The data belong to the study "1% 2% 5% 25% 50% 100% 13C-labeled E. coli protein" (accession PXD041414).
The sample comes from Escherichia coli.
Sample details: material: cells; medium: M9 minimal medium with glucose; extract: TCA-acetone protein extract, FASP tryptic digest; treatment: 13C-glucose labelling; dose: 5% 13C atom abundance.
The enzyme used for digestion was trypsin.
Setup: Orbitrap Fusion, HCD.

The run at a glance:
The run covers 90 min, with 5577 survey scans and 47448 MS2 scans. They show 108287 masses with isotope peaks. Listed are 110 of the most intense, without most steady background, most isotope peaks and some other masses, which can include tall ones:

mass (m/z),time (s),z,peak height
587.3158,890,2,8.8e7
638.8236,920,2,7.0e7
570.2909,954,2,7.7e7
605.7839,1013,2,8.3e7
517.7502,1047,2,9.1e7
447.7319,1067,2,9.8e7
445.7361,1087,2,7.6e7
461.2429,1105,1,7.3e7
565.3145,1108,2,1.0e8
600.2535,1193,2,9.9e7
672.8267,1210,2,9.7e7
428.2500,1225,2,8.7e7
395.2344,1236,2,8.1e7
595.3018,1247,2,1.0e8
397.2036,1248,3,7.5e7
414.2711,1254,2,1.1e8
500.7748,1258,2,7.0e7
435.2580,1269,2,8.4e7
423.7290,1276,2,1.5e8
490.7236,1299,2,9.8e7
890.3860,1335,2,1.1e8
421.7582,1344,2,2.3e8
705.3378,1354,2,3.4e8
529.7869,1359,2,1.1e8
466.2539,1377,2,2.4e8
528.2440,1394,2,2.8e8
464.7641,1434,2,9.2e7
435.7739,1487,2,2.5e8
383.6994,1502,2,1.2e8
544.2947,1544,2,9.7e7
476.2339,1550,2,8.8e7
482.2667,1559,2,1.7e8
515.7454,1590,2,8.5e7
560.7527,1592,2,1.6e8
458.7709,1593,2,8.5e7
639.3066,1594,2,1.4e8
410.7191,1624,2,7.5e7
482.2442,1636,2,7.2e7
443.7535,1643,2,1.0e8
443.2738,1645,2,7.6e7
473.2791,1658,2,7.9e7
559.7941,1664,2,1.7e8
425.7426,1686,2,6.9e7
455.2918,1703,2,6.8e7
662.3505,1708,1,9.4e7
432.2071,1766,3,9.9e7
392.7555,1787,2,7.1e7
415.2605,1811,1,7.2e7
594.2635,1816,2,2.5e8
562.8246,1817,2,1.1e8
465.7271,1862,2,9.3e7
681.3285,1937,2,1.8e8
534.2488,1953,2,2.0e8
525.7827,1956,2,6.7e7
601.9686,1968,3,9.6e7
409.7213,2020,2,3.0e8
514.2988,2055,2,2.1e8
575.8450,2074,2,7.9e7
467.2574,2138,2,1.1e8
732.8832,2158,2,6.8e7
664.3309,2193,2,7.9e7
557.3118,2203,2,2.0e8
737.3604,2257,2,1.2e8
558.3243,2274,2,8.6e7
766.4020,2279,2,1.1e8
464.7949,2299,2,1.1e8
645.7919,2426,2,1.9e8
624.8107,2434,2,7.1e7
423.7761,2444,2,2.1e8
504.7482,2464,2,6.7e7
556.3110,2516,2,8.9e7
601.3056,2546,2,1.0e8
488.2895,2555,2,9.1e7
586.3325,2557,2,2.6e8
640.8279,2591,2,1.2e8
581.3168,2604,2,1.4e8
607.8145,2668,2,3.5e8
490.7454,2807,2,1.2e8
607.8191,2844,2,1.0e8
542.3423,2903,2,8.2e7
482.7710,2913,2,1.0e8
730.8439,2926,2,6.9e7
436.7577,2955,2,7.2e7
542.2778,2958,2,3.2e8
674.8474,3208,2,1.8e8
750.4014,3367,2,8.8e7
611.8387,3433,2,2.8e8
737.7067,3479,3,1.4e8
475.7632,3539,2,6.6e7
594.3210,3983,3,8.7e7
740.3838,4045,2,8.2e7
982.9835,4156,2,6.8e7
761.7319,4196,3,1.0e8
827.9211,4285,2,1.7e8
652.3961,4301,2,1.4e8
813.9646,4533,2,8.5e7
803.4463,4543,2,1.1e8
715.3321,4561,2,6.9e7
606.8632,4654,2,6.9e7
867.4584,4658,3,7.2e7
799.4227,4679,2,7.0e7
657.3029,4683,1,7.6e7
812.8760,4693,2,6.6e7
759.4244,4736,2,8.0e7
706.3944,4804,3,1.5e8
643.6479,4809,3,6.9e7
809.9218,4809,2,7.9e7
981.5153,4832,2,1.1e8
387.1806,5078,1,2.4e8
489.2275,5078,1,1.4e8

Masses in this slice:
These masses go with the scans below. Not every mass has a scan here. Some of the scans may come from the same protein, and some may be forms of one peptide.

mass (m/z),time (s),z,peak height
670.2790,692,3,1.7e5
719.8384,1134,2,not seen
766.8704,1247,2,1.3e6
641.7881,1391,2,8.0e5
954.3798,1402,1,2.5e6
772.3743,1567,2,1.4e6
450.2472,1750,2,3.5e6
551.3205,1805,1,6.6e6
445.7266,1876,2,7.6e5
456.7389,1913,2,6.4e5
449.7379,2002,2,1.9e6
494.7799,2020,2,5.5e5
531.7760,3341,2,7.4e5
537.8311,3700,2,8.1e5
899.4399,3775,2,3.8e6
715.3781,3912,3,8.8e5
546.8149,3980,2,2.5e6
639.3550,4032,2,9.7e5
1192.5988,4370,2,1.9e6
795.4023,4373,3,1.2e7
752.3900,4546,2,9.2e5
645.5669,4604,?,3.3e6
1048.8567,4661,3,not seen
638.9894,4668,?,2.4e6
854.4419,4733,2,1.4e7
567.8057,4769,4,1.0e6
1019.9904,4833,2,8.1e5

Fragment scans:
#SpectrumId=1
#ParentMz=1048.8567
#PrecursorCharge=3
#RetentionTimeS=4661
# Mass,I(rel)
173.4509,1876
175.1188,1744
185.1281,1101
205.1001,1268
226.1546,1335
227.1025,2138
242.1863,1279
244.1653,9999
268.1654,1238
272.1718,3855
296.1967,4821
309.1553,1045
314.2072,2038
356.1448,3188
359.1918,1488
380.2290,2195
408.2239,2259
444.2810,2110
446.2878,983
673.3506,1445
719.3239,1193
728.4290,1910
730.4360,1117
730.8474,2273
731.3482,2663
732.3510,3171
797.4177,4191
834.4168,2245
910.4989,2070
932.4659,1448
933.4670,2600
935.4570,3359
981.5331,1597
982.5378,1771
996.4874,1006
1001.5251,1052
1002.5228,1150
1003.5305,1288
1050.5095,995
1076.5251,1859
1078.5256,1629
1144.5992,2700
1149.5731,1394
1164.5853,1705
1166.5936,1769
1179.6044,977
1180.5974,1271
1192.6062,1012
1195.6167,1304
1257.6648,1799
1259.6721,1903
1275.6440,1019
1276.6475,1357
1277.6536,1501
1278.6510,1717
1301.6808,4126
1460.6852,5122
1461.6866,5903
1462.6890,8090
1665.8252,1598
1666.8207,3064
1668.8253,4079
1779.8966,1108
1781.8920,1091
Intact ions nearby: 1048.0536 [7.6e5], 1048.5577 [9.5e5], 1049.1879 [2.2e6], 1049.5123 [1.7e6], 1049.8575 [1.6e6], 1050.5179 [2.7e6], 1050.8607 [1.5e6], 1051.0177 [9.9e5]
Proposed peptide: LATMSNPVLM(ox)LSPGPGVPSEAGC(cam)MPELLTR picked at isotope +3
Estimated probability: 0.40
Close rivals: LATM(ox)SNPVLMLSPGPGVPSEAGC(cam)MPELLTR picked at isotope +3, 0.20; none of these, 0.40
Protein: Bifunctional protein TrpGD (trpGD, P00904), if the peptide is right
Interpreted peaks for the leading candidate: 1462.6890 -> y13 iso2 | 1461.6866 -> y13 iso1 | 1460.6852 -> y13 | 731.3482 -> y13^2 iso1 | 730.8474 -> y13^2 | 728.4290 -> y6 | 1076.5251 -> y9 | 175.1188 -> y1 | 268.1654 -> b3-18 | 185.1281 -> b2

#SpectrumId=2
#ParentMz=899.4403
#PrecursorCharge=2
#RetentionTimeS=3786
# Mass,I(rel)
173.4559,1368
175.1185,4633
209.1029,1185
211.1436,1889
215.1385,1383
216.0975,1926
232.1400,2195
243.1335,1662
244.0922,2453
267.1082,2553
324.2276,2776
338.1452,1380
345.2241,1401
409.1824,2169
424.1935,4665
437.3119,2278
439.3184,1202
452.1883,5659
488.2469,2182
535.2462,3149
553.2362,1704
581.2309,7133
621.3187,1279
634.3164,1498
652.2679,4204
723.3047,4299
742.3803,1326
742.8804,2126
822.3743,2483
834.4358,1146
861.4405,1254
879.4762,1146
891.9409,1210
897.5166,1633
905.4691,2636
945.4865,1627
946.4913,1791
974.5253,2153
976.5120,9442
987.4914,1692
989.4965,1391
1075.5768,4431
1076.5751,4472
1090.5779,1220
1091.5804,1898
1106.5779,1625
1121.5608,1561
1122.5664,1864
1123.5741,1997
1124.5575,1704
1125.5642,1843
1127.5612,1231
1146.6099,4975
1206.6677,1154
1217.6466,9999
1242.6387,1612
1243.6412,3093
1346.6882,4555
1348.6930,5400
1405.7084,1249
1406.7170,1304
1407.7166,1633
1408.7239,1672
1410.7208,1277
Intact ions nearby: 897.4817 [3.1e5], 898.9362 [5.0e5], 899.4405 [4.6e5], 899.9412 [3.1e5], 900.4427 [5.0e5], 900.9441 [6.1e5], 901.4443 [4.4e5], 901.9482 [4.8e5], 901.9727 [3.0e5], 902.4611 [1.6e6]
Proposed peptide: GDAAHEAAVAANVAMLMR
Estimated probability: 0.99
Protein: Bifunctional protein TrpGD (trpGD, P00904)
Interpreted peaks: 1217.6466 -> y12 | 976.5120 -> y9 | 581.2309 -> b6 | 452.1883 -> b5 | 1146.6099 -> y11 | 424.1935 -> a5 | 175.1185 -> y1 | 1346.6882 -> y13 | 1076.5751 -> y10 iso1 | 1075.5768 -> y10 | 723.3047 -> b8 | 652.2679 -> b7 | 905.4691 -> y8 | 267.1082 -> HE internal | 822.3743 -> b9 | 244.0922 -> b3 | 409.1824 -> AAHE internal | 742.8804 -> y14^2 iso1 | 216.0975 -> a3 | 553.2362 -> a6 | 338.1452 -> AHE internal | 742.3803 -> y14^2 | 621.3187 -> y5 | 209.1029 -> AH internal | 834.4358 -> y7

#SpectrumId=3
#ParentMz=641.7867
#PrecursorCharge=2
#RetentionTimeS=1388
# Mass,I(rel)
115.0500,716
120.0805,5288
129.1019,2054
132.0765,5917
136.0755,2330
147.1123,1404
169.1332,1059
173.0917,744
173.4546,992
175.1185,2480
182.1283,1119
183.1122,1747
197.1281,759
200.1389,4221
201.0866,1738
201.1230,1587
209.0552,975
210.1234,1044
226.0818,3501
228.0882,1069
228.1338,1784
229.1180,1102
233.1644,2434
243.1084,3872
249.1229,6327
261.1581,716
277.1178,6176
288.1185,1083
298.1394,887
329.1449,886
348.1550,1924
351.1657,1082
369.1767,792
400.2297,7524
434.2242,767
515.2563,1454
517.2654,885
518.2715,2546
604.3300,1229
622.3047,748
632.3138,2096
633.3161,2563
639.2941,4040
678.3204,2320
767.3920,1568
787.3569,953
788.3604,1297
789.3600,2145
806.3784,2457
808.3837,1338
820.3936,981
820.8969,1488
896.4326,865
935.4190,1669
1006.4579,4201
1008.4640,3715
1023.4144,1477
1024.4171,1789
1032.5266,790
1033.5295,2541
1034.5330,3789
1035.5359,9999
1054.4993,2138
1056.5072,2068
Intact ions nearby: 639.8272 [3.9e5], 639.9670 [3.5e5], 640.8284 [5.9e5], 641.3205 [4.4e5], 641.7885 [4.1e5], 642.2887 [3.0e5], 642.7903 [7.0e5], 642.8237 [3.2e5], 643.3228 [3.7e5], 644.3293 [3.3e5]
Proposed peptide: FEAEQYDPQR
Estimated probability: 0.99
Protein: NADPH-dependent ferric-chelate reductase (yqjH, Q46871)
Interpreted peaks: 400.2297 -> y3 | 249.1229 -> a2 | 277.1178 -> b2 | 120.0805 -> immonium F | 1006.4579 -> y8 | 175.1185 -> y1 | 806.3784 -> y6 | 136.0755 -> immonium Y | 678.3204 -> y5 | 348.1550 -> b3 | 935.4190 -> y7 | 515.2563 -> y4 | 788.3604 -> y6-18 | 329.1449 -> AEQ internal

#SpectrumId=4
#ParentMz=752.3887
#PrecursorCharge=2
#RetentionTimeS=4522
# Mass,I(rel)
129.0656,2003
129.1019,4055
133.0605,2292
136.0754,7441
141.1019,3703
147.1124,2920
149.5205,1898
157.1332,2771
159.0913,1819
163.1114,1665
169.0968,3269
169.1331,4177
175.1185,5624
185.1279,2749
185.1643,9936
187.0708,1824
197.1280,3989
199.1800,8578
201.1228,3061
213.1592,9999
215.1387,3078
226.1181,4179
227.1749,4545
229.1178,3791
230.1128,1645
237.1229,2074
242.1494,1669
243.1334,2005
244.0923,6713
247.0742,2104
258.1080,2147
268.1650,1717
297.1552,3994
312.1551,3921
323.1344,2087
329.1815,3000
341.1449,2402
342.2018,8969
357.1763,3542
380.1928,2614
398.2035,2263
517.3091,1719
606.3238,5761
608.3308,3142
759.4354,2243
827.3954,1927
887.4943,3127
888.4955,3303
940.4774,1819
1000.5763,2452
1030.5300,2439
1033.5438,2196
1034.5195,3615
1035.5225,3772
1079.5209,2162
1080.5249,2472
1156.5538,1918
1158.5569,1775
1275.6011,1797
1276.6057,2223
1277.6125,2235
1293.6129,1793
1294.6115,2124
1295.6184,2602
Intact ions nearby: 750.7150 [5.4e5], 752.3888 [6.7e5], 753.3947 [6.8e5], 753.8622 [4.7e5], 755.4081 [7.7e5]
Proposed peptide: AGDLLAEIDPSQFK
Estimated probability: 0.90
Protein: Multidrug resistance protein MdtA (mdtA, Q8X7J5)
Interpreted peaks: 244.0923 -> b3 | 606.3238 -> y5 | 129.1019 -> y1-18 | 1035.5225 -> y9 iso1 | 1034.5195 -> y9 | 357.1763 -> b4 | 329.1815 -> a4 | 147.1124 -> y1 | 129.0656 -> b2

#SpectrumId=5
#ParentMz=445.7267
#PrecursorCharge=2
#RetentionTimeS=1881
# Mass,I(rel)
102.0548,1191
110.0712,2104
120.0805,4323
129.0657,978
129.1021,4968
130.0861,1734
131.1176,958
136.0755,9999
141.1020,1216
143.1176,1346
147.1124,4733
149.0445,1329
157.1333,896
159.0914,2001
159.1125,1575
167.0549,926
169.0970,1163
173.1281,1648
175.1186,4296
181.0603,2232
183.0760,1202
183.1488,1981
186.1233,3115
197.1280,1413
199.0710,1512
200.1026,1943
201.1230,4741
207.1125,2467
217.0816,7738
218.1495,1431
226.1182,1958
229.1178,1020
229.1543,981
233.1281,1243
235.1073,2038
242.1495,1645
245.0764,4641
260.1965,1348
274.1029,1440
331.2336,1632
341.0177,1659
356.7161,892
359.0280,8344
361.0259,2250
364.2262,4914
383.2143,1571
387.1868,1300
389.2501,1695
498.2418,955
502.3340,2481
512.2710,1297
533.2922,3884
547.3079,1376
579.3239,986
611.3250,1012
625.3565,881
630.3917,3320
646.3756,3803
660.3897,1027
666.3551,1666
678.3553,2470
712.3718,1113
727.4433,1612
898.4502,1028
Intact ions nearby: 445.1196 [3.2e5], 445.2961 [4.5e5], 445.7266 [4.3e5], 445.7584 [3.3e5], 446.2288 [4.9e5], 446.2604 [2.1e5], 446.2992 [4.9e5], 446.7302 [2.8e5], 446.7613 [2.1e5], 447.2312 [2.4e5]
Proposed peptide: DELSDALK
Estimated probability: 0.98
Protein: Nus factor SuhB (suhB, P0ADG6)
Interpreted peaks: 217.0816 -> a2 | 129.1021 -> y1-18 | 147.1124 -> y1 | 245.0764 -> b2 | 533.2922 -> y5 | 646.3756 -> y6 | 130.0861 -> y1-17 | 331.2336 -> y3 | 274.1029 -> SDA internal | 260.1965 -> y2 | 387.1868 -> LSDA internal | 102.0548 -> immonium E
Looks chimeric with: YPQLTIR, 2+, precursor 445.76. Ions: 175.1186 -> y1 | 389.2501 -> y3 | 502.3340 -> y4 | 630.3917 -> y5 | 727.4433 -> y6

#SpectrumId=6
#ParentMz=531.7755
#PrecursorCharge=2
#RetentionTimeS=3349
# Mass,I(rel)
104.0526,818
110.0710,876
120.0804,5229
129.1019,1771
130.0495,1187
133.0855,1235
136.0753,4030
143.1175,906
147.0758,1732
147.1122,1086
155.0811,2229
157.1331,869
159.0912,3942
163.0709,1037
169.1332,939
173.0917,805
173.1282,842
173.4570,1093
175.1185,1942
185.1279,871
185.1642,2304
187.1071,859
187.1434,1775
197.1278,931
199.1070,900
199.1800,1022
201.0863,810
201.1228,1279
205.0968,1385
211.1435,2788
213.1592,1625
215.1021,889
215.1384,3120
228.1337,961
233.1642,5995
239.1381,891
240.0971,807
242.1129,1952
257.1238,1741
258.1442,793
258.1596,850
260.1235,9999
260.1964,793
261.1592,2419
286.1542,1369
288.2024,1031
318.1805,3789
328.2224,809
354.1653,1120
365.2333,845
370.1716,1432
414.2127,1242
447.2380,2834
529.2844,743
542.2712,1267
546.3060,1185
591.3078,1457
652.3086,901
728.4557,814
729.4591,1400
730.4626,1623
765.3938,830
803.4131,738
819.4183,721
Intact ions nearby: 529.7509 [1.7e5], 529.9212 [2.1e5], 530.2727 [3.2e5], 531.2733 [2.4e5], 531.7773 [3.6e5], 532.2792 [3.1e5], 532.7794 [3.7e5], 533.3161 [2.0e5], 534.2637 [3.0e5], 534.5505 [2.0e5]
Proposed peptide: no confident match

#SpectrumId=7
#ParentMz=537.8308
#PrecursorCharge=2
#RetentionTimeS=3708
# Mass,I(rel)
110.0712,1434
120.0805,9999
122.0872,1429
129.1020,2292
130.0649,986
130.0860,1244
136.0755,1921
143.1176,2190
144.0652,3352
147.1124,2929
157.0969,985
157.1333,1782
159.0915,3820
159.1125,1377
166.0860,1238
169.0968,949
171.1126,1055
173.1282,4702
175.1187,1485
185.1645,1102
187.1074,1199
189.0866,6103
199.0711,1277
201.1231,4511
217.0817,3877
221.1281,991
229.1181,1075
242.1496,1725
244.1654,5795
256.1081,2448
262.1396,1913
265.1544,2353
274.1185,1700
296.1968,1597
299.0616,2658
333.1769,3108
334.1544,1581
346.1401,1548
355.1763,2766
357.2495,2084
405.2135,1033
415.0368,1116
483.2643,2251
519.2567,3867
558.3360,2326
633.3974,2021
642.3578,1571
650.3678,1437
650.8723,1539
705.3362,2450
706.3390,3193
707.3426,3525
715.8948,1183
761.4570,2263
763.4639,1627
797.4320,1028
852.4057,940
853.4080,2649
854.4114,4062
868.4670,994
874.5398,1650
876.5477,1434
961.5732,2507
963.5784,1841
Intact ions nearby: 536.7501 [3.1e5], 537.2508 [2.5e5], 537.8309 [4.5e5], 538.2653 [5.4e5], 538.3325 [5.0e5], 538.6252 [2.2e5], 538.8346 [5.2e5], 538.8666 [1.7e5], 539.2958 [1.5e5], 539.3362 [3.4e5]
Proposed peptide: LSLQYILPK
Estimated probability: 0.99
Protein: Phosphatidylserine decarboxylase proenzyme (psd, P0A8K3)
Interpreted peaks: 244.1654 -> y2 | 173.1282 -> a2 | 201.1231 -> b2 | 147.1124 -> y1 | 961.5732 -> y8 | 129.1020 -> y1-18 | 761.4570 -> y6 | 357.2495 -> y3 | 633.3974 -> y5 | 136.0755 -> immonium Y | 874.5398 -> y7 | 296.1968 -> b3-18 | 130.0860 -> y1-17 | 405.2135 -> LQY internal

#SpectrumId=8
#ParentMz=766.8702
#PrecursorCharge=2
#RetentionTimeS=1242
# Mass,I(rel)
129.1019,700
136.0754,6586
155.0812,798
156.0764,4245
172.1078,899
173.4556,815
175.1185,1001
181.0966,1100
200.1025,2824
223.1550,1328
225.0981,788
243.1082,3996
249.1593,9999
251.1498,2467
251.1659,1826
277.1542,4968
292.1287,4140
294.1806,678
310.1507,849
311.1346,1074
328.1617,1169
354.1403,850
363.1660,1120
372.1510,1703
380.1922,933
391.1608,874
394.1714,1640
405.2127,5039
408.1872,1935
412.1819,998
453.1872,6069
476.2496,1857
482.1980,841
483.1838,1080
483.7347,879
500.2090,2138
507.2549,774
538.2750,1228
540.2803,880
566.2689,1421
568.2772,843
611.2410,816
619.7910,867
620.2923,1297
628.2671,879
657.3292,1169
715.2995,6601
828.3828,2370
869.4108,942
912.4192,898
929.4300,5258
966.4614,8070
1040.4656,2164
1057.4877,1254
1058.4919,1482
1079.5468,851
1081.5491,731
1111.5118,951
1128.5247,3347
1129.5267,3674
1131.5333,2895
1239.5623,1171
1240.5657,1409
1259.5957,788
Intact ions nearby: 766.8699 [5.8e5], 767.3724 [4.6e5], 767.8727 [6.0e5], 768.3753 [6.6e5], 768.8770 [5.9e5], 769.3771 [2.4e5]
Proposed peptide: LYQAQTLSQQESH
Estimated probability: 0.99
Protein: Bifunctional protein TrpGD (trpGD, P00904)
Interpreted peaks: 249.1593 -> a2 | 715.2995 -> y6 | 136.0754 -> immonium Y | 929.4300 -> y8 | 405.2127 -> b3 | 277.1542 -> b2 | 156.0764 -> y1 | 292.1287 -> YQ internal | 243.1082 -> y2 | 1129.5267 -> y10 iso1 | 1128.5247 -> y10 | 200.1025 -> QA internal | 828.3828 -> y7 | 1040.4656 -> y9-17 | 500.2090 -> y4 | 476.2496 -> b4 | 372.1510 -> y3 | 1058.4919 -> y9 iso1 | 1240.5657 -> y11-17 iso1 | 620.2923 -> y11-18^2 iso1 | 1057.4877 -> y9 | 1239.5623 -> y11-17 | 328.1617 -> QAQ internal | 363.1660 -> YQA internal | 483.1838 -> y4-17 | 172.1078 -> QA-28 internal | 628.2671 -> y5 | 619.7910 -> y11-18^2 | 354.1403 -> y3-18 | 482.1980 -> y4-18 | 611.2410 -> y5-17 | 225.0981 -> y2-18

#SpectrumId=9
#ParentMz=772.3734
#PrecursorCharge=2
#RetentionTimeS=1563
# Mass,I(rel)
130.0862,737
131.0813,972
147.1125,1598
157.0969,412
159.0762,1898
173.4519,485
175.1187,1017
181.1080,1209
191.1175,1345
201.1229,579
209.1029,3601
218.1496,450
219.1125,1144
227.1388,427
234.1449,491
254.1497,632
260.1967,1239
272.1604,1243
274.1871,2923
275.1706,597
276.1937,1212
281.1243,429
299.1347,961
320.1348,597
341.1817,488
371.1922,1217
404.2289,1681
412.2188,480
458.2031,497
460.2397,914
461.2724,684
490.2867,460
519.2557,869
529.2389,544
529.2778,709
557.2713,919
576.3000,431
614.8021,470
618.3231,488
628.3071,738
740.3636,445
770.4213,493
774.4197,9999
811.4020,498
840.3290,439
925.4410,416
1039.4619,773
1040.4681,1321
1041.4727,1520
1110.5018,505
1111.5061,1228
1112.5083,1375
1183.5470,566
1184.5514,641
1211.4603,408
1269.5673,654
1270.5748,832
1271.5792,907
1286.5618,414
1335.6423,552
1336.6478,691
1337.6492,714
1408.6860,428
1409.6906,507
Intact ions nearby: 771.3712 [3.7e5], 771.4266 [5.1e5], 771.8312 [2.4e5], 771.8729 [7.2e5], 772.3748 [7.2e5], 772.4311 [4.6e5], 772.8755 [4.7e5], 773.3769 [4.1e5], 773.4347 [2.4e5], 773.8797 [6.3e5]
Proposed peptide: HAEQENMTLTELK
Estimated probability: 0.90
Protein: N(4)-acetylcytidine amidohydrolase (yqfB, P67604)
Interpreted peaks: 209.1029 -> b2 | 147.1125 -> y1 | 260.1967 -> y2 | 181.1080 -> a2 | 130.0862 -> y1-17 | 1337.6492 -> y11 iso2 | 1336.6478 -> y11 iso1 | 320.1348 -> b3-18 | 1335.6423 -> y11 | 490.2867 -> y4 | 840.3290 -> b7

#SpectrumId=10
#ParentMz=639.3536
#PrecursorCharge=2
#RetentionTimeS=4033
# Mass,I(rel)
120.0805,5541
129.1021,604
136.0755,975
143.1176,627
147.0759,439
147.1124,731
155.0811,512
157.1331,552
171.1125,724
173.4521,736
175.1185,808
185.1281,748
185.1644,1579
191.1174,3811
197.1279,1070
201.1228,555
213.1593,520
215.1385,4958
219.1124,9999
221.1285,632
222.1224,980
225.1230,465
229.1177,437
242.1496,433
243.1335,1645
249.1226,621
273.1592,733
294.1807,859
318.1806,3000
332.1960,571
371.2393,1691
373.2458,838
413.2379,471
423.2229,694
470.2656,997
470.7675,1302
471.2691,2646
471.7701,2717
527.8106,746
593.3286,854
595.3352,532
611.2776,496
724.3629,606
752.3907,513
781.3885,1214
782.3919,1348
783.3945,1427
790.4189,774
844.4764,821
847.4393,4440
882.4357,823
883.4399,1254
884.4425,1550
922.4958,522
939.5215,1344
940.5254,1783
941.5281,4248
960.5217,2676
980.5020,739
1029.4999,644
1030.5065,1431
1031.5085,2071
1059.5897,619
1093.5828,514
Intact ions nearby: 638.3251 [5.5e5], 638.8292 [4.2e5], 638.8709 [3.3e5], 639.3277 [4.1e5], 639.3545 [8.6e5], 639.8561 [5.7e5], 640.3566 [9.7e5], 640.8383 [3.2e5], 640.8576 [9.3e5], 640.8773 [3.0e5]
Proposed peptide: FAVIGTNWITR
Estimated probability: 0.99
Protein: Uncharacterized oxidoreductase YgjR (ygjR, P42599)
Interpreted peaks: 219.1124 -> b2 | 120.0805 -> immonium F | 847.4393 -> y7 | 191.1174 -> a2 | 318.1806 -> b3 | 960.5217 -> y8 | 371.2393 -> y3-18 | 175.1185 -> y1 | 790.4189 -> y6 | 1059.5897 -> y9

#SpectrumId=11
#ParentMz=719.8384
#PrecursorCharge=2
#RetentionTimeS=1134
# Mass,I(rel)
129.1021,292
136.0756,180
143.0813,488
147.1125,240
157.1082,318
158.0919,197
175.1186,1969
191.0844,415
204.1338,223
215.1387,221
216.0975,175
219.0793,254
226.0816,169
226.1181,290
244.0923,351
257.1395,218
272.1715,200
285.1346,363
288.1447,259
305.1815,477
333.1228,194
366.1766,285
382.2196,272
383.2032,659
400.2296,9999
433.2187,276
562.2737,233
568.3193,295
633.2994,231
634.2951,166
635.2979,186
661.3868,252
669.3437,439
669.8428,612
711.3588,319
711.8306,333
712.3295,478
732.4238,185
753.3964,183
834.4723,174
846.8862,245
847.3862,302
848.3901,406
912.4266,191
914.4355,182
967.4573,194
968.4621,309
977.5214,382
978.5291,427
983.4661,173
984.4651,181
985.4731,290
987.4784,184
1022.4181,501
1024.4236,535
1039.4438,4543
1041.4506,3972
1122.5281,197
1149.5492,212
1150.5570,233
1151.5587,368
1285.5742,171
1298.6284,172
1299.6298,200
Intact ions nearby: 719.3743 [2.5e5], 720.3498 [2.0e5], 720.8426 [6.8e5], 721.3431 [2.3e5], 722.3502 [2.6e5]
Against scan 3, the neutral mass is about 156.10 Da heavier. The peaks in common include scan 3's y1 and y3. Moved by the same mass: that scan's b2 to 433.2187 (b3 here).
Proposed peptide: RFEAEQYDPQR
Estimated probability: 0.90
Protein: NADPH-dependent ferric-chelate reductase (yqjH, Q46871)
Interpreted peaks: 400.2296 -> y3 | 1039.4438 -> b8 | 175.1186 -> y1 | 383.2032 -> y3-17 | 1022.4181 -> b8-17 | 157.1082 -> y1-18 | 226.1181 -> PQ internal | 433.2187 -> b3 | 382.2196 -> y3-18 | 633.2994 -> b5 | 158.0919 -> y1-17 | 136.0756 -> immonium Y

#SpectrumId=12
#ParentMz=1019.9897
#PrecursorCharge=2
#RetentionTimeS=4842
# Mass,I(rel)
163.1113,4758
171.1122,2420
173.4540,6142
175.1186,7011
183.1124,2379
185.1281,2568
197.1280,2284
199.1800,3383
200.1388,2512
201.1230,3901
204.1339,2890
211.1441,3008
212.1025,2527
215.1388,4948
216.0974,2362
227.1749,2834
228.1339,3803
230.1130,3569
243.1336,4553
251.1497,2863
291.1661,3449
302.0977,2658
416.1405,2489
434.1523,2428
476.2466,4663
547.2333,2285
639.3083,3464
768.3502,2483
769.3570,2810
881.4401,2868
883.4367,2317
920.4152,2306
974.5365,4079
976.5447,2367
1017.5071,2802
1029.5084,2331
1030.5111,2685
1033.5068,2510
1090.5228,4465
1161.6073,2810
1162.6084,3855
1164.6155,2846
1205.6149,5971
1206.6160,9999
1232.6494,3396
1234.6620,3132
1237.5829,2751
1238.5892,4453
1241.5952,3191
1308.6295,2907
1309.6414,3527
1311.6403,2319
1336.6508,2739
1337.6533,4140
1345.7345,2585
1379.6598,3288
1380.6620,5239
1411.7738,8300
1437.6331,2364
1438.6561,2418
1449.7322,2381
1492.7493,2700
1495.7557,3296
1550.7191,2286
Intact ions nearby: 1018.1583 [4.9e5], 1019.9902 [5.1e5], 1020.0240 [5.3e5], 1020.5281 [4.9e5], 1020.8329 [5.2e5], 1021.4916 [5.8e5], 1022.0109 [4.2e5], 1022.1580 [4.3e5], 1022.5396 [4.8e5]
Proposed peptide: SGSSDLLAAFGINLDMNADK
Estimated probability: 0.90
Protein: Bifunctional protein TrpGD (trpGD, P00904)
Interpreted peaks: 1380.6620 -> y13 iso1 | 1090.5228 -> y10 | 1309.6414 -> y12 iso1 | 1379.6598 -> y13 | 1308.6295 -> y12 | 1237.5829 -> y11 | 1492.7493 -> y14 | 1033.5068 -> y9 | 416.1405 -> b5-18 | 434.1523 -> b5 | 920.4152 -> y8 | 547.2333 -> b6

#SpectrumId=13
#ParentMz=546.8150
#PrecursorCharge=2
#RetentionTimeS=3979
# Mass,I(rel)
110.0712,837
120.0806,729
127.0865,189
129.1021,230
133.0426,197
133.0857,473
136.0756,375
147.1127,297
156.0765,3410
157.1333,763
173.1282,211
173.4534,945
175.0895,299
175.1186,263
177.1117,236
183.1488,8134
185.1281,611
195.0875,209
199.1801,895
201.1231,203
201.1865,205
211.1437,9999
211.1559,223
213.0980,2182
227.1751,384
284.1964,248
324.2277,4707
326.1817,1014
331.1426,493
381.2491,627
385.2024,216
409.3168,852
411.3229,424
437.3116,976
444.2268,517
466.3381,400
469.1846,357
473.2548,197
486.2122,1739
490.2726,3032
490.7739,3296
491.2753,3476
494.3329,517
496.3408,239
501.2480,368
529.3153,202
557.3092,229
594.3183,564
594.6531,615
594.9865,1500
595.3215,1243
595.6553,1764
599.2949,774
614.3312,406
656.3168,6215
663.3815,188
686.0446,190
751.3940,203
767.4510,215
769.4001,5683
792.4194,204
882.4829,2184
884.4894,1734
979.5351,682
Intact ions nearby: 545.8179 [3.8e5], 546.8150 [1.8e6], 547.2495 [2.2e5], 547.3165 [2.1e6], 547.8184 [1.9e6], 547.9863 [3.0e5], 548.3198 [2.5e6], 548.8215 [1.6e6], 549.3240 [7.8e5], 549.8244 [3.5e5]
Proposed peptide: LPIIGIC(cam)LGH
Estimated probability: 0.99
Protein: Bifunctional protein TrpGD (trpGD, P00904)
Interpreted peaks: 211.1437 -> b2 | 183.1488 -> a2 | 656.3168 -> y6 | 769.4001 -> y7 | 324.2277 -> b3 | 491.2753 -> y9^2 iso2 | 156.0765 -> y1 | 490.7739 -> y9^2 iso1 | 490.2726 -> y9^2 | 882.4829 -> y8 | 213.0980 -> y2 | 486.2122 -> y4 | 326.1817 -> y3 | 437.3116 -> b4 | 199.1801 -> II-28 internal | 409.3168 -> a4 | 110.0712 -> immonium H | 599.2949 -> y5 | 979.5351 -> y9 | 381.2491 -> PIIG internal | 444.2268 -> IGIC(cam) internal | 494.3329 -> b5 | 331.1426 -> GIC(cam) internal | 466.3381 -> a5 | 227.1751 -> II internal | 284.1964 -> IIG internal | 385.2024 -> y7^2 | 767.4510 -> b7 | 195.0875 -> y2-18 | 133.0426 -> immonium C(cam)

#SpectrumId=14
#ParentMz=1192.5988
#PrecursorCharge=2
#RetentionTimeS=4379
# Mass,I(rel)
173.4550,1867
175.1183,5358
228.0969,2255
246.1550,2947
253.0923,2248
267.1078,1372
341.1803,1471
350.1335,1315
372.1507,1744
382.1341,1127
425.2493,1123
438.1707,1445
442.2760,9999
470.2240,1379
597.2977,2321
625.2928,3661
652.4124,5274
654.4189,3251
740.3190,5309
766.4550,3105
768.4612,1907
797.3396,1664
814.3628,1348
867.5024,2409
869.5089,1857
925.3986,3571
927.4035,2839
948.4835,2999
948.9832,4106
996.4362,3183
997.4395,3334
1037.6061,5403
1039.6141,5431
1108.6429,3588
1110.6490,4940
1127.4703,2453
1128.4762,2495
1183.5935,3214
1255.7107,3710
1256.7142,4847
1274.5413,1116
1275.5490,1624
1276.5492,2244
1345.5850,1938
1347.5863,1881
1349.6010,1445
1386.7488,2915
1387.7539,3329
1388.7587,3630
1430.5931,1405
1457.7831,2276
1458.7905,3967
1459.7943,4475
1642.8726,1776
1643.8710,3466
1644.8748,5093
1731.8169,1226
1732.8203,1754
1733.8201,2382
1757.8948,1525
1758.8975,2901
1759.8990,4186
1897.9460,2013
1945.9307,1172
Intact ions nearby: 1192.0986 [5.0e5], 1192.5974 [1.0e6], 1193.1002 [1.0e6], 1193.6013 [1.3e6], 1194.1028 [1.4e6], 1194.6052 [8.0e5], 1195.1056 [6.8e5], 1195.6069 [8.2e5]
Proposed peptide: ASSIEHDGQAMFAGLTNPLPVAR picked at isotope +2
Estimated probability: 0.99
Protein: Bifunctional protein TrpGD (trpGD, P00904)
Interpreted peaks: 442.2760 -> y4 | 1037.6061 -> y10 | 175.1183 -> y1 | 740.3190 -> b7 | 652.4124 -> y6 | 1644.8748 -> y16 iso2 | 1256.7142 -> y12 iso1 | 1459.7943 -> y14 iso2 | 1759.8990 -> y17 iso2 | 1458.7905 -> y14 iso1 | 1255.7107 -> y12 | 625.2928 -> b6 | 1388.7587 -> y13 iso2 | 1108.6429 -> y11 | 925.3986 -> b9 | 1643.8710 -> y16 iso1 | 997.4395 -> b10 iso1 | 1387.7539 -> y13 iso1 | 996.4362 -> b10 | 766.4550 -> y7 | 246.1550 -> y2 | 1386.7488 -> y13 | 1758.8975 -> y17 iso1 | 1128.4762 -> b11 iso1 | 1127.4703 -> b11 | 867.5024 -> y8 | 597.2977 -> a6 | 1457.7831 -> y14 | 228.0969 -> b3-18 | 253.0923 -> HD internal | 1276.5492 -> b12 iso2 | 1345.5850 -> b13 | 1642.8726 -> y16 | 372.1507 -> DGQA internal | 797.3396 -> b8 | 1275.5490 -> b12 iso1 | 1757.8948 -> y17 | 341.1803 -> b4-18 | 438.1707 -> HDGQ internal | 470.2240 -> b5-18 | 267.1078 -> EH internal | 382.1341 -> EHD internal | 425.2493 -> y4-17 | 1274.5413 -> b12

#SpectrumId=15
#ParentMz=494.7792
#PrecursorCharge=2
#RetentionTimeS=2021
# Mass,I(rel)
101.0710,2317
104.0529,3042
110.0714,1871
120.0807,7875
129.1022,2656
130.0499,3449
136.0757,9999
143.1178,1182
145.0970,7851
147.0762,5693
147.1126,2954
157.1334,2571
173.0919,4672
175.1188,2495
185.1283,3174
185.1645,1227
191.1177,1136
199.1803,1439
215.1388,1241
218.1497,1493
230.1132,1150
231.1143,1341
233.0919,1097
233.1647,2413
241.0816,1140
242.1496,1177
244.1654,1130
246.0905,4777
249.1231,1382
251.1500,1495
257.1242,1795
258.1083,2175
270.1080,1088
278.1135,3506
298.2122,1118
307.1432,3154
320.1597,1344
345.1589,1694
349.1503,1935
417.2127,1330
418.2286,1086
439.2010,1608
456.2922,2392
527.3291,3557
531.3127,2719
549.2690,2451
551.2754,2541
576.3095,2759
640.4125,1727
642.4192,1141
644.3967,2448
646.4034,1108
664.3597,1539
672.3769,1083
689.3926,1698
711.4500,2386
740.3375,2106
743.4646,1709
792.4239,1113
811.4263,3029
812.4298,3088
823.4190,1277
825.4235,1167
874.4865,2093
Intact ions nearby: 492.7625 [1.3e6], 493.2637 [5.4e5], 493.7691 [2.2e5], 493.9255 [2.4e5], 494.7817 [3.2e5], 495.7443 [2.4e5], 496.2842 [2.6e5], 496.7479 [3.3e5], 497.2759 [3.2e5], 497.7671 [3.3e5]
Proposed peptide: MNVLLAEAK
Estimated probability: 0.99
Protein: NAD(P) transhydrogenase subunit beta (pntB, P0AB69)
Interpreted peaks: 246.0905 -> b2 | 104.0529 -> immonium M | 147.1126 -> y1 | 531.3127 -> y5 | 129.1022 -> y1-18 | 644.3967 -> y6 | 743.4646 -> y7 | 345.1589 -> b3 | 218.1497 -> y2 | 825.4235 -> b8-17 | 418.2286 -> y4

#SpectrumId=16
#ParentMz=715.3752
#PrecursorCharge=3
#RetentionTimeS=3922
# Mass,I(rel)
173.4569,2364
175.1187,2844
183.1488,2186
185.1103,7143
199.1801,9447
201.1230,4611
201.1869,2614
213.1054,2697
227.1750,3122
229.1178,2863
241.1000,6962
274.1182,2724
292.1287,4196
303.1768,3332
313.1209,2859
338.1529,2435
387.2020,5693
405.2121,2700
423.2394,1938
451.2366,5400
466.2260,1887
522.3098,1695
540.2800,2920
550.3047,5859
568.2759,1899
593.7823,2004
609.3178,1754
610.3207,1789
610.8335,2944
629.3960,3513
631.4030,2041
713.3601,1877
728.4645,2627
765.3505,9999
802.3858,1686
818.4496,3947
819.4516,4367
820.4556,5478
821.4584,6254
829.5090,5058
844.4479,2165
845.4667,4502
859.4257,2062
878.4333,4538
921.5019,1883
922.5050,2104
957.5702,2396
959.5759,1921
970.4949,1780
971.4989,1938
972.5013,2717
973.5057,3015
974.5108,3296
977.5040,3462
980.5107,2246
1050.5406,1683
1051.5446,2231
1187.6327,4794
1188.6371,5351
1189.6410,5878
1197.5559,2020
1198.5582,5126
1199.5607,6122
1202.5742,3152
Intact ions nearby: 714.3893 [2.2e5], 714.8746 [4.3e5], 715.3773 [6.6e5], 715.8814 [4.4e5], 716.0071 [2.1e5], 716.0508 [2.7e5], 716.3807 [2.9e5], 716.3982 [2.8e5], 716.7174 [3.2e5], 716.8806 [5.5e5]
Proposed peptide: LHGHEDLQAN(deam)AQTVLEVLR
Estimated probability: 0.45
Close rivals: LHGHEDLQ(deam)ANAQTVLEVLR, 0.20; LHGHEDLQANAQTVLEVLR picked at isotope +1, 0.15; LHGHEDLQANAQ(deam)TVLEVLR, 0.05; none of these, 0.15
Protein: Bifunctional protein TrpGD (trpGD, P00904)
Interpreted peaks for the leading candidate: 829.5090 -> y7 | 629.3960 -> y5 | 175.1187 -> y1 | 728.4645 -> y6 | 957.5702 -> y8 | 802.3858 -> b7

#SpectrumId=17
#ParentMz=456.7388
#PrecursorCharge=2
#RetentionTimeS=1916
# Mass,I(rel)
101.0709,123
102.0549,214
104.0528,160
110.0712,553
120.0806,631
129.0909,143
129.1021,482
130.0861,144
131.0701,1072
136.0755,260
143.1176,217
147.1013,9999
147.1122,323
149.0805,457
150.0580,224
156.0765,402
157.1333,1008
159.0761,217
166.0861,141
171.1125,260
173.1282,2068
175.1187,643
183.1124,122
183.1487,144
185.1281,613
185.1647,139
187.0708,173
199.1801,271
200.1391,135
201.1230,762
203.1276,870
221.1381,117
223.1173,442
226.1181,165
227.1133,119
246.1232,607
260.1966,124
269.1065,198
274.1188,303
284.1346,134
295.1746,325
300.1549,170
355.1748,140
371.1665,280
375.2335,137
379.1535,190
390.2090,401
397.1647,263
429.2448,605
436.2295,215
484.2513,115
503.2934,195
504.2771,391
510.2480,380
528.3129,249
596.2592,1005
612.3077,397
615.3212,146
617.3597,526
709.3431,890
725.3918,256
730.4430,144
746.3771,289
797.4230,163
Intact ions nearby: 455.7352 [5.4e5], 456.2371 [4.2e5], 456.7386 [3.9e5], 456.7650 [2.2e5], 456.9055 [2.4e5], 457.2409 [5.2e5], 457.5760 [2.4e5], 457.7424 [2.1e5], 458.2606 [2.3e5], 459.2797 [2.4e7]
Proposed peptide: SLIC(cam)NFR picked at isotope +3
Estimated probability: 0.35
Close rivals: none of these, 0.65
Protein: Oxygen-independent coproporphyrinogen III oxidase (hemN, P32131), if the peptide is right
Interpreted peaks: 173.1282 -> a2 | 596.2592 -> y4 | 709.3431 -> y5 | 201.1230 -> b2 | 175.1187 -> y1 | 120.0806 -> immonium F | 436.2295 -> y3 | 355.1748 -> y5^2 | 183.1124 -> b2-18

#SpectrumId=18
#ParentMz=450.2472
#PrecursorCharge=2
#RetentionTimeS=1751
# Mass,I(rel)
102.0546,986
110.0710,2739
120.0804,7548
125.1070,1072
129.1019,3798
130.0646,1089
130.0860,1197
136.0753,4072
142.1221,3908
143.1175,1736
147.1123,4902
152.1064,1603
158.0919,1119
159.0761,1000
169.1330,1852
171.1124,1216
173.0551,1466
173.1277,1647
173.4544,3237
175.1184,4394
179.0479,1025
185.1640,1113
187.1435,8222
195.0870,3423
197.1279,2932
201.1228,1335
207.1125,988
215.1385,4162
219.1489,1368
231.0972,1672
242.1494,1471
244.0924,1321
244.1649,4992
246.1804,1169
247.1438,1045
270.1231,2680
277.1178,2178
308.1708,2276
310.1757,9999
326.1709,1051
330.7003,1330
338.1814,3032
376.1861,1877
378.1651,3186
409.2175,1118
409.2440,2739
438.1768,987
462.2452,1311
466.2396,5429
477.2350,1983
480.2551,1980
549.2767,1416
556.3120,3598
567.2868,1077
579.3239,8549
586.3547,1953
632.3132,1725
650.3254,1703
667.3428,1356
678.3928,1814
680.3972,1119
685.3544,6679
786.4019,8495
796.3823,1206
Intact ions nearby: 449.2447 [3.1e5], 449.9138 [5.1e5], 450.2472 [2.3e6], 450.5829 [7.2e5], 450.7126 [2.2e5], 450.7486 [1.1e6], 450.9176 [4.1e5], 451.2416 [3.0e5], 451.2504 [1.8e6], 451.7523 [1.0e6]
Proposed peptide: LTEFVYK
Estimated probability: 0.99
Protein: NADP-dependent malic enzyme (maeB, P76558)
Interpreted peaks: 310.1757 -> y2 | 786.4019 -> y6 | 187.1435 -> a2 | 120.0804 -> immonium F | 685.3544 -> y5 | 147.1123 -> y1 | 215.1385 -> b2 | 136.0753 -> immonium Y | 129.1019 -> y1-18 | 556.3120 -> y4 | 378.1651 -> TEF internal | 197.1279 -> b2-18 | 409.2440 -> y3 | 477.2350 -> TEFV internal | 376.1861 -> EFV internal | 667.3428 -> y5-18 | 130.0860 -> y1-17 | 326.1709 -> b3-18 | 102.0546 -> immonium E
Looks chimeric with: GHLTASTVIQYR, 3+, precursor 449.25. Ions: 175.1184 -> y1 | 195.0870 -> b2 | 308.1708 -> b3 | 338.1814 -> y2 | 409.2175 -> b4 | 466.2396 -> y3 | 480.2551 -> b5 | 567.2868 -> b6 | 579.3239 -> y4 | 678.3928 -> y5

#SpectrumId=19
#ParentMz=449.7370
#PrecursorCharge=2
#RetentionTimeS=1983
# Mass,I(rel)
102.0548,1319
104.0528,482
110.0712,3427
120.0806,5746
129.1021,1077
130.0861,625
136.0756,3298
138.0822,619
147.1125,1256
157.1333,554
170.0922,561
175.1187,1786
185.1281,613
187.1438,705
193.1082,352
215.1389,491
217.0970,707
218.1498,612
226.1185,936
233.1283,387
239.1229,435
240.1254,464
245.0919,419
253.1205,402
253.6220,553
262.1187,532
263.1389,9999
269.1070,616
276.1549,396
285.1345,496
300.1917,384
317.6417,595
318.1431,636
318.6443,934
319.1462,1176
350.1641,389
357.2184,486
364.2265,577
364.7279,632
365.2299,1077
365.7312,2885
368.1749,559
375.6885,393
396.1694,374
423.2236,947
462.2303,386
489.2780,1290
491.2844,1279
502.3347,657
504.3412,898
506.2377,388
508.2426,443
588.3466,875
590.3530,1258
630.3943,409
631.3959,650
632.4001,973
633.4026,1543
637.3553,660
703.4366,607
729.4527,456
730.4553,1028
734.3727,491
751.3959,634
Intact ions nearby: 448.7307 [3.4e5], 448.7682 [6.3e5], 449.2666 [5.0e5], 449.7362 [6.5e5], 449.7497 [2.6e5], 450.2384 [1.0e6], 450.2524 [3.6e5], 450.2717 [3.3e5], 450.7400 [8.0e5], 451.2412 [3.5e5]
Proposed peptide: FNTLFEK
Estimated probability: 0.98
Protein: Multidrug resistance protein MdtF (mdtF, P37637)
Interpreted peaks: 120.0806 -> immonium F | 102.0548 -> immonium E | 147.1125 -> y1 | 129.1021 -> y1-18 | 423.2236 -> y3 | 637.3553 -> y5 | 751.3959 -> y6 | 130.0861 -> y1-17 | 262.1187 -> b2 | 734.3727 -> y6-17 | 245.0919 -> b2-17 | 276.1549 -> y2

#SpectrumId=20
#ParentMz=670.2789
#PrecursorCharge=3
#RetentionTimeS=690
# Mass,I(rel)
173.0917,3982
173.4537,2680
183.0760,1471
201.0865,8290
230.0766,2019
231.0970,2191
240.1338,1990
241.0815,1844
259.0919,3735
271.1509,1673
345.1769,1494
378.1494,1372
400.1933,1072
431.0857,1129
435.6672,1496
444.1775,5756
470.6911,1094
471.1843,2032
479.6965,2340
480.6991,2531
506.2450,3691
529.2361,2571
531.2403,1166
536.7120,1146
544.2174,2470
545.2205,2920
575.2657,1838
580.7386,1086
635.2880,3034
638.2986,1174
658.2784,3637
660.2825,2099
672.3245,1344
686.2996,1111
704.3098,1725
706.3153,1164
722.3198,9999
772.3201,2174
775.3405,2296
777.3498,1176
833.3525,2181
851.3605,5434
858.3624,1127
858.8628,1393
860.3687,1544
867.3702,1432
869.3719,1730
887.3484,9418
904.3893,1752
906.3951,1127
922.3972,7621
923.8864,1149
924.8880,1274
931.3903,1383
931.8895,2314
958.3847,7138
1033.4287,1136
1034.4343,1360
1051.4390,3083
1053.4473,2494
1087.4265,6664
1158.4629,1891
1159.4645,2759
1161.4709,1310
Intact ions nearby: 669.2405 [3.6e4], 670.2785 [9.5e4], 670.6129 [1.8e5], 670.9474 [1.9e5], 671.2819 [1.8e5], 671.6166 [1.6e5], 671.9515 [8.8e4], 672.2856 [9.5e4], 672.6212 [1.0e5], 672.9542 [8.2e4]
Proposed peptide: NREEENDAEAESEKTEE
Estimated probability: 0.99
Protein: Sec-independent protein translocase protein TatC (tatC, P69424)
Interpreted peaks: 722.3198 -> y6 | 887.3484 -> b7 | 201.0865 -> AE internal | 922.3972 -> y8 | 958.3847 -> b8 | 1087.4265 -> b9 | 444.1775 -> b7^2 | 851.3605 -> y7 | 173.0917 -> AE-28 internal | 259.0919 -> y2-18 | 506.2450 -> y4 | 658.2784 -> b5 | 1051.4390 -> y9 | 635.2880 -> y5 | 529.2361 -> b4 | 544.2174 -> b9^2 | 479.6965 -> b8^2 | 931.8895 -> b16^2 iso1 | 231.0970 -> TE internal | 833.3525 -> y7-18 | 772.3201 -> b6 | 471.1843 -> b8-17^2 | 230.0766 -> ND internal | 1158.4629 -> b10 | 904.3893 -> y8-18 | 704.3098 -> y6-18 | 271.1509 -> b2 | 435.6672 -> b7-17^2 | 345.1769 -> SEK internal | 183.0760 -> AE-18 internal | 931.3903 -> b16^2 | 378.1494 -> y3 | 1034.4343 -> y9-18 iso1 | 1033.4287 -> y9-18 | 470.6911 -> b8-18^2 | 400.1933 -> b3

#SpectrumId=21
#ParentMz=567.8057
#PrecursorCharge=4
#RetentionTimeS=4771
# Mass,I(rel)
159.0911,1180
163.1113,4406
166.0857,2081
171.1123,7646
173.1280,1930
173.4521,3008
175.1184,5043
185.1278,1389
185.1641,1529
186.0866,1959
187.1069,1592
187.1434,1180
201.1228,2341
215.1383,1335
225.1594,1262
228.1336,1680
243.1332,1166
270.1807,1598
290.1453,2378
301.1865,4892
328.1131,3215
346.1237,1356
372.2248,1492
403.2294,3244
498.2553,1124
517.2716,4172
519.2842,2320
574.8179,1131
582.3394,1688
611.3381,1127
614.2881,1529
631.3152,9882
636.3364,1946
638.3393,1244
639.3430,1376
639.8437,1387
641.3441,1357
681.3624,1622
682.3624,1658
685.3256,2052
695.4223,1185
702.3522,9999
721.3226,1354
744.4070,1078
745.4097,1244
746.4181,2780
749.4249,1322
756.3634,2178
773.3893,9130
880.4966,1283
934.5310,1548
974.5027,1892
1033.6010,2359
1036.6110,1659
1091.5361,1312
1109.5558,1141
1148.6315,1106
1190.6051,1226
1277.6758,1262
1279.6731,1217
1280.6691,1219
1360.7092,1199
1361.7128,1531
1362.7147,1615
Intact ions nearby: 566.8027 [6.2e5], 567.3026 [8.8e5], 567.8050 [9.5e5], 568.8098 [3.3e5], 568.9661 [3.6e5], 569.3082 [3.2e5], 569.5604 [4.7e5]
Proposed peptide: GQEM(ox)GRFKLGSTVINLFAPGK picked at isotope +2
Estimated probability: 0.60
Close rivals: none of these, 0.40
Protein: Phosphatidylserine decarboxylase proenzyme (psd, P0A8K3), if the peptide is right
Interpreted peaks: 301.1865 -> y3 | 746.4181 -> y7 | 519.2842 -> y5 | 186.0866 -> b2 | 974.5027 -> b18-18^2 | 187.1069 -> y2-17 | 372.2248 -> y4

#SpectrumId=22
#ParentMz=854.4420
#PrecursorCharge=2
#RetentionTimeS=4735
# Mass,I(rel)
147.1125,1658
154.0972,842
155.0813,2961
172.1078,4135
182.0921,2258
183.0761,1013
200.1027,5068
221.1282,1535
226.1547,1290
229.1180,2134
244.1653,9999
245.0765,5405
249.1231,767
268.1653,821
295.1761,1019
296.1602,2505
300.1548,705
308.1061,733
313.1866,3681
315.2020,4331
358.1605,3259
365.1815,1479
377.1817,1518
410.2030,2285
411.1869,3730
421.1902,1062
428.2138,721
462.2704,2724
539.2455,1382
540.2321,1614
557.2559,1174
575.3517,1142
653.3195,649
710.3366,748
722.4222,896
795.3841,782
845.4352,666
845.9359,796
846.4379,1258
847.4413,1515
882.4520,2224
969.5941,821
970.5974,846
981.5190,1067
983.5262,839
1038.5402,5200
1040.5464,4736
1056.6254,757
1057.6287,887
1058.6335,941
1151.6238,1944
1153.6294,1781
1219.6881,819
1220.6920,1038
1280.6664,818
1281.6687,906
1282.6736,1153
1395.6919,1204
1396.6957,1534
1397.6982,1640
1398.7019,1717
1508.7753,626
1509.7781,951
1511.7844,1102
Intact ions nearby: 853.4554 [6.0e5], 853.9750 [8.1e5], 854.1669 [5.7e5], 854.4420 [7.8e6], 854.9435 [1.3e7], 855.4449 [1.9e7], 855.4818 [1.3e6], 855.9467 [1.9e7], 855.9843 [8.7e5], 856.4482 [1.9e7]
Proposed peptide: QALDELGVC(cam)FLFAPK
Estimated probability: 0.99
Protein: Bifunctional protein TrpGD (trpGD, P00904)
Interpreted peaks: 244.1653 -> y2 | 245.0765 -> DE internal | 1038.5402 -> y9 | 200.1027 -> b2 | 315.2020 -> y3 | 172.1078 -> a2 | 411.1869 -> b4-17 | 313.1866 -> b3 | 358.1605 -> LDE internal | 462.2704 -> y4 | 296.1602 -> b3-17 | 410.2030 -> b4-18 | 182.0921 -> b2-18 | 882.4520 -> y7 | 229.1180 -> LD internal | 1151.6238 -> y10 | 1398.7019 -> y12 iso3 | 147.1125 -> y1 | 1397.6982 -> y12 iso2 | 540.2321 -> b5-17 | 1396.6957 -> y12 iso1 | 539.2455 -> b5-18 | 226.1547 -> y2-18 | 846.4379 -> precursor-18^2 iso2 | 1395.6919 -> y12 | 557.2559 -> b5 | 1282.6736 -> y11 iso2 | 575.3517 -> y5 | 981.5190 -> y8 | 421.1902 -> C(cam)FL internal | 295.1761 -> b3-18 | 183.0761 -> b2-17 | 1509.7781 -> y13 iso1 | 1281.6687 -> y11 iso1 | 722.4222 -> y6 | 1280.6664 -> y11 | 845.9359 -> precursor-18^2 iso1 | 710.3366 -> b7-17 | 308.1061 -> C(cam)F internal | 428.2138 -> b4 | 300.1548 -> ALD internal | 845.4352 -> precursor-18^2 | 1508.7753 -> y13

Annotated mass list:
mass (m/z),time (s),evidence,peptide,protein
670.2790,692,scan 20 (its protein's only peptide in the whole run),NREEENDAEAESEKTEE,tatC (rests on one peptide)
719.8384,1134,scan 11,RFEAEQYDPQR,yqjH
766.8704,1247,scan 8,LYQAQTLSQQESH,trpGD
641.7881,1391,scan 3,FEAEQYDPQR,yqjH
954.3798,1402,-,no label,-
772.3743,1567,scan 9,HAEQENMTLTELK,yqfB
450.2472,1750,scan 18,LTEFVYK,maeB
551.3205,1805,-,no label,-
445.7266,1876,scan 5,DELSDALK,suhB
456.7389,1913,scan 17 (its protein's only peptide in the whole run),SLIC(cam)NFR picked at isotope +3 (only a guess),"hemN, if the peptide is right (rests on one peptide)"
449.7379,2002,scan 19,FNTLFEK,mdtF
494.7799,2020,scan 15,MNVLLAEAK,pntB
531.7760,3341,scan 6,no label,-
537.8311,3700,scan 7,LSLQYILPK,psd
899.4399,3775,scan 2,GDAAHEAAVAANVAMLMR,trpGD
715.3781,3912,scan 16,LHGHEDLQAN(deam)AQTVLEVLR (uncertain),trpGD
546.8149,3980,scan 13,LPIIGIC(cam)LGH,trpGD
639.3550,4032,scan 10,FAVIGTNWITR,ygjR
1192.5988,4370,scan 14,ASSIEHDGQAMFAGLTNPLPVAR picked at isotope +2,trpGD
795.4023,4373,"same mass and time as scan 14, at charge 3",ASSIEHDGQAMFAGLTNPLPVAR picked at isotope +2,trpGD
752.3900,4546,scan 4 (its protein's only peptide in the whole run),AGDLLAEIDPSQFK,mdtA (rests on one peptide)
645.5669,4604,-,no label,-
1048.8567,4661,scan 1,LATMSNPVLM(ox)LSPGPGVPSEAGC(cam)MPELLTR picked at isotope +3 (only a guess),"trpGD, if the peptide is right"
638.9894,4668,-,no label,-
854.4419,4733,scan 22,QALDELGVC(cam)FLFAPK,trpGD
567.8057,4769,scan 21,GQEM(ox)GRFKLGSTVINLFAPGK picked at isotope +2 (uncertain),"psd, if the peptide is right"
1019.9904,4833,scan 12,SGSSDLLAAFGINLDMNADK,trpGD

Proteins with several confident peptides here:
- Scans 2, 8, 12, 13, 14, 16 and 22: 7 peptides of Bifunctional protein TrpGD (trpGD, P00904). These scans cover residues 78-87, 109-131, 207-219, 316-335, 338-352 and 480-516 of its 531 residues. Scan 1 may belong here too.
- Scans 3 and 11: 2 peptides of NADPH-dependent ferric-chelate reductase (yqjH, Q46871). These scans cover residues 234-244 of its 254 residues.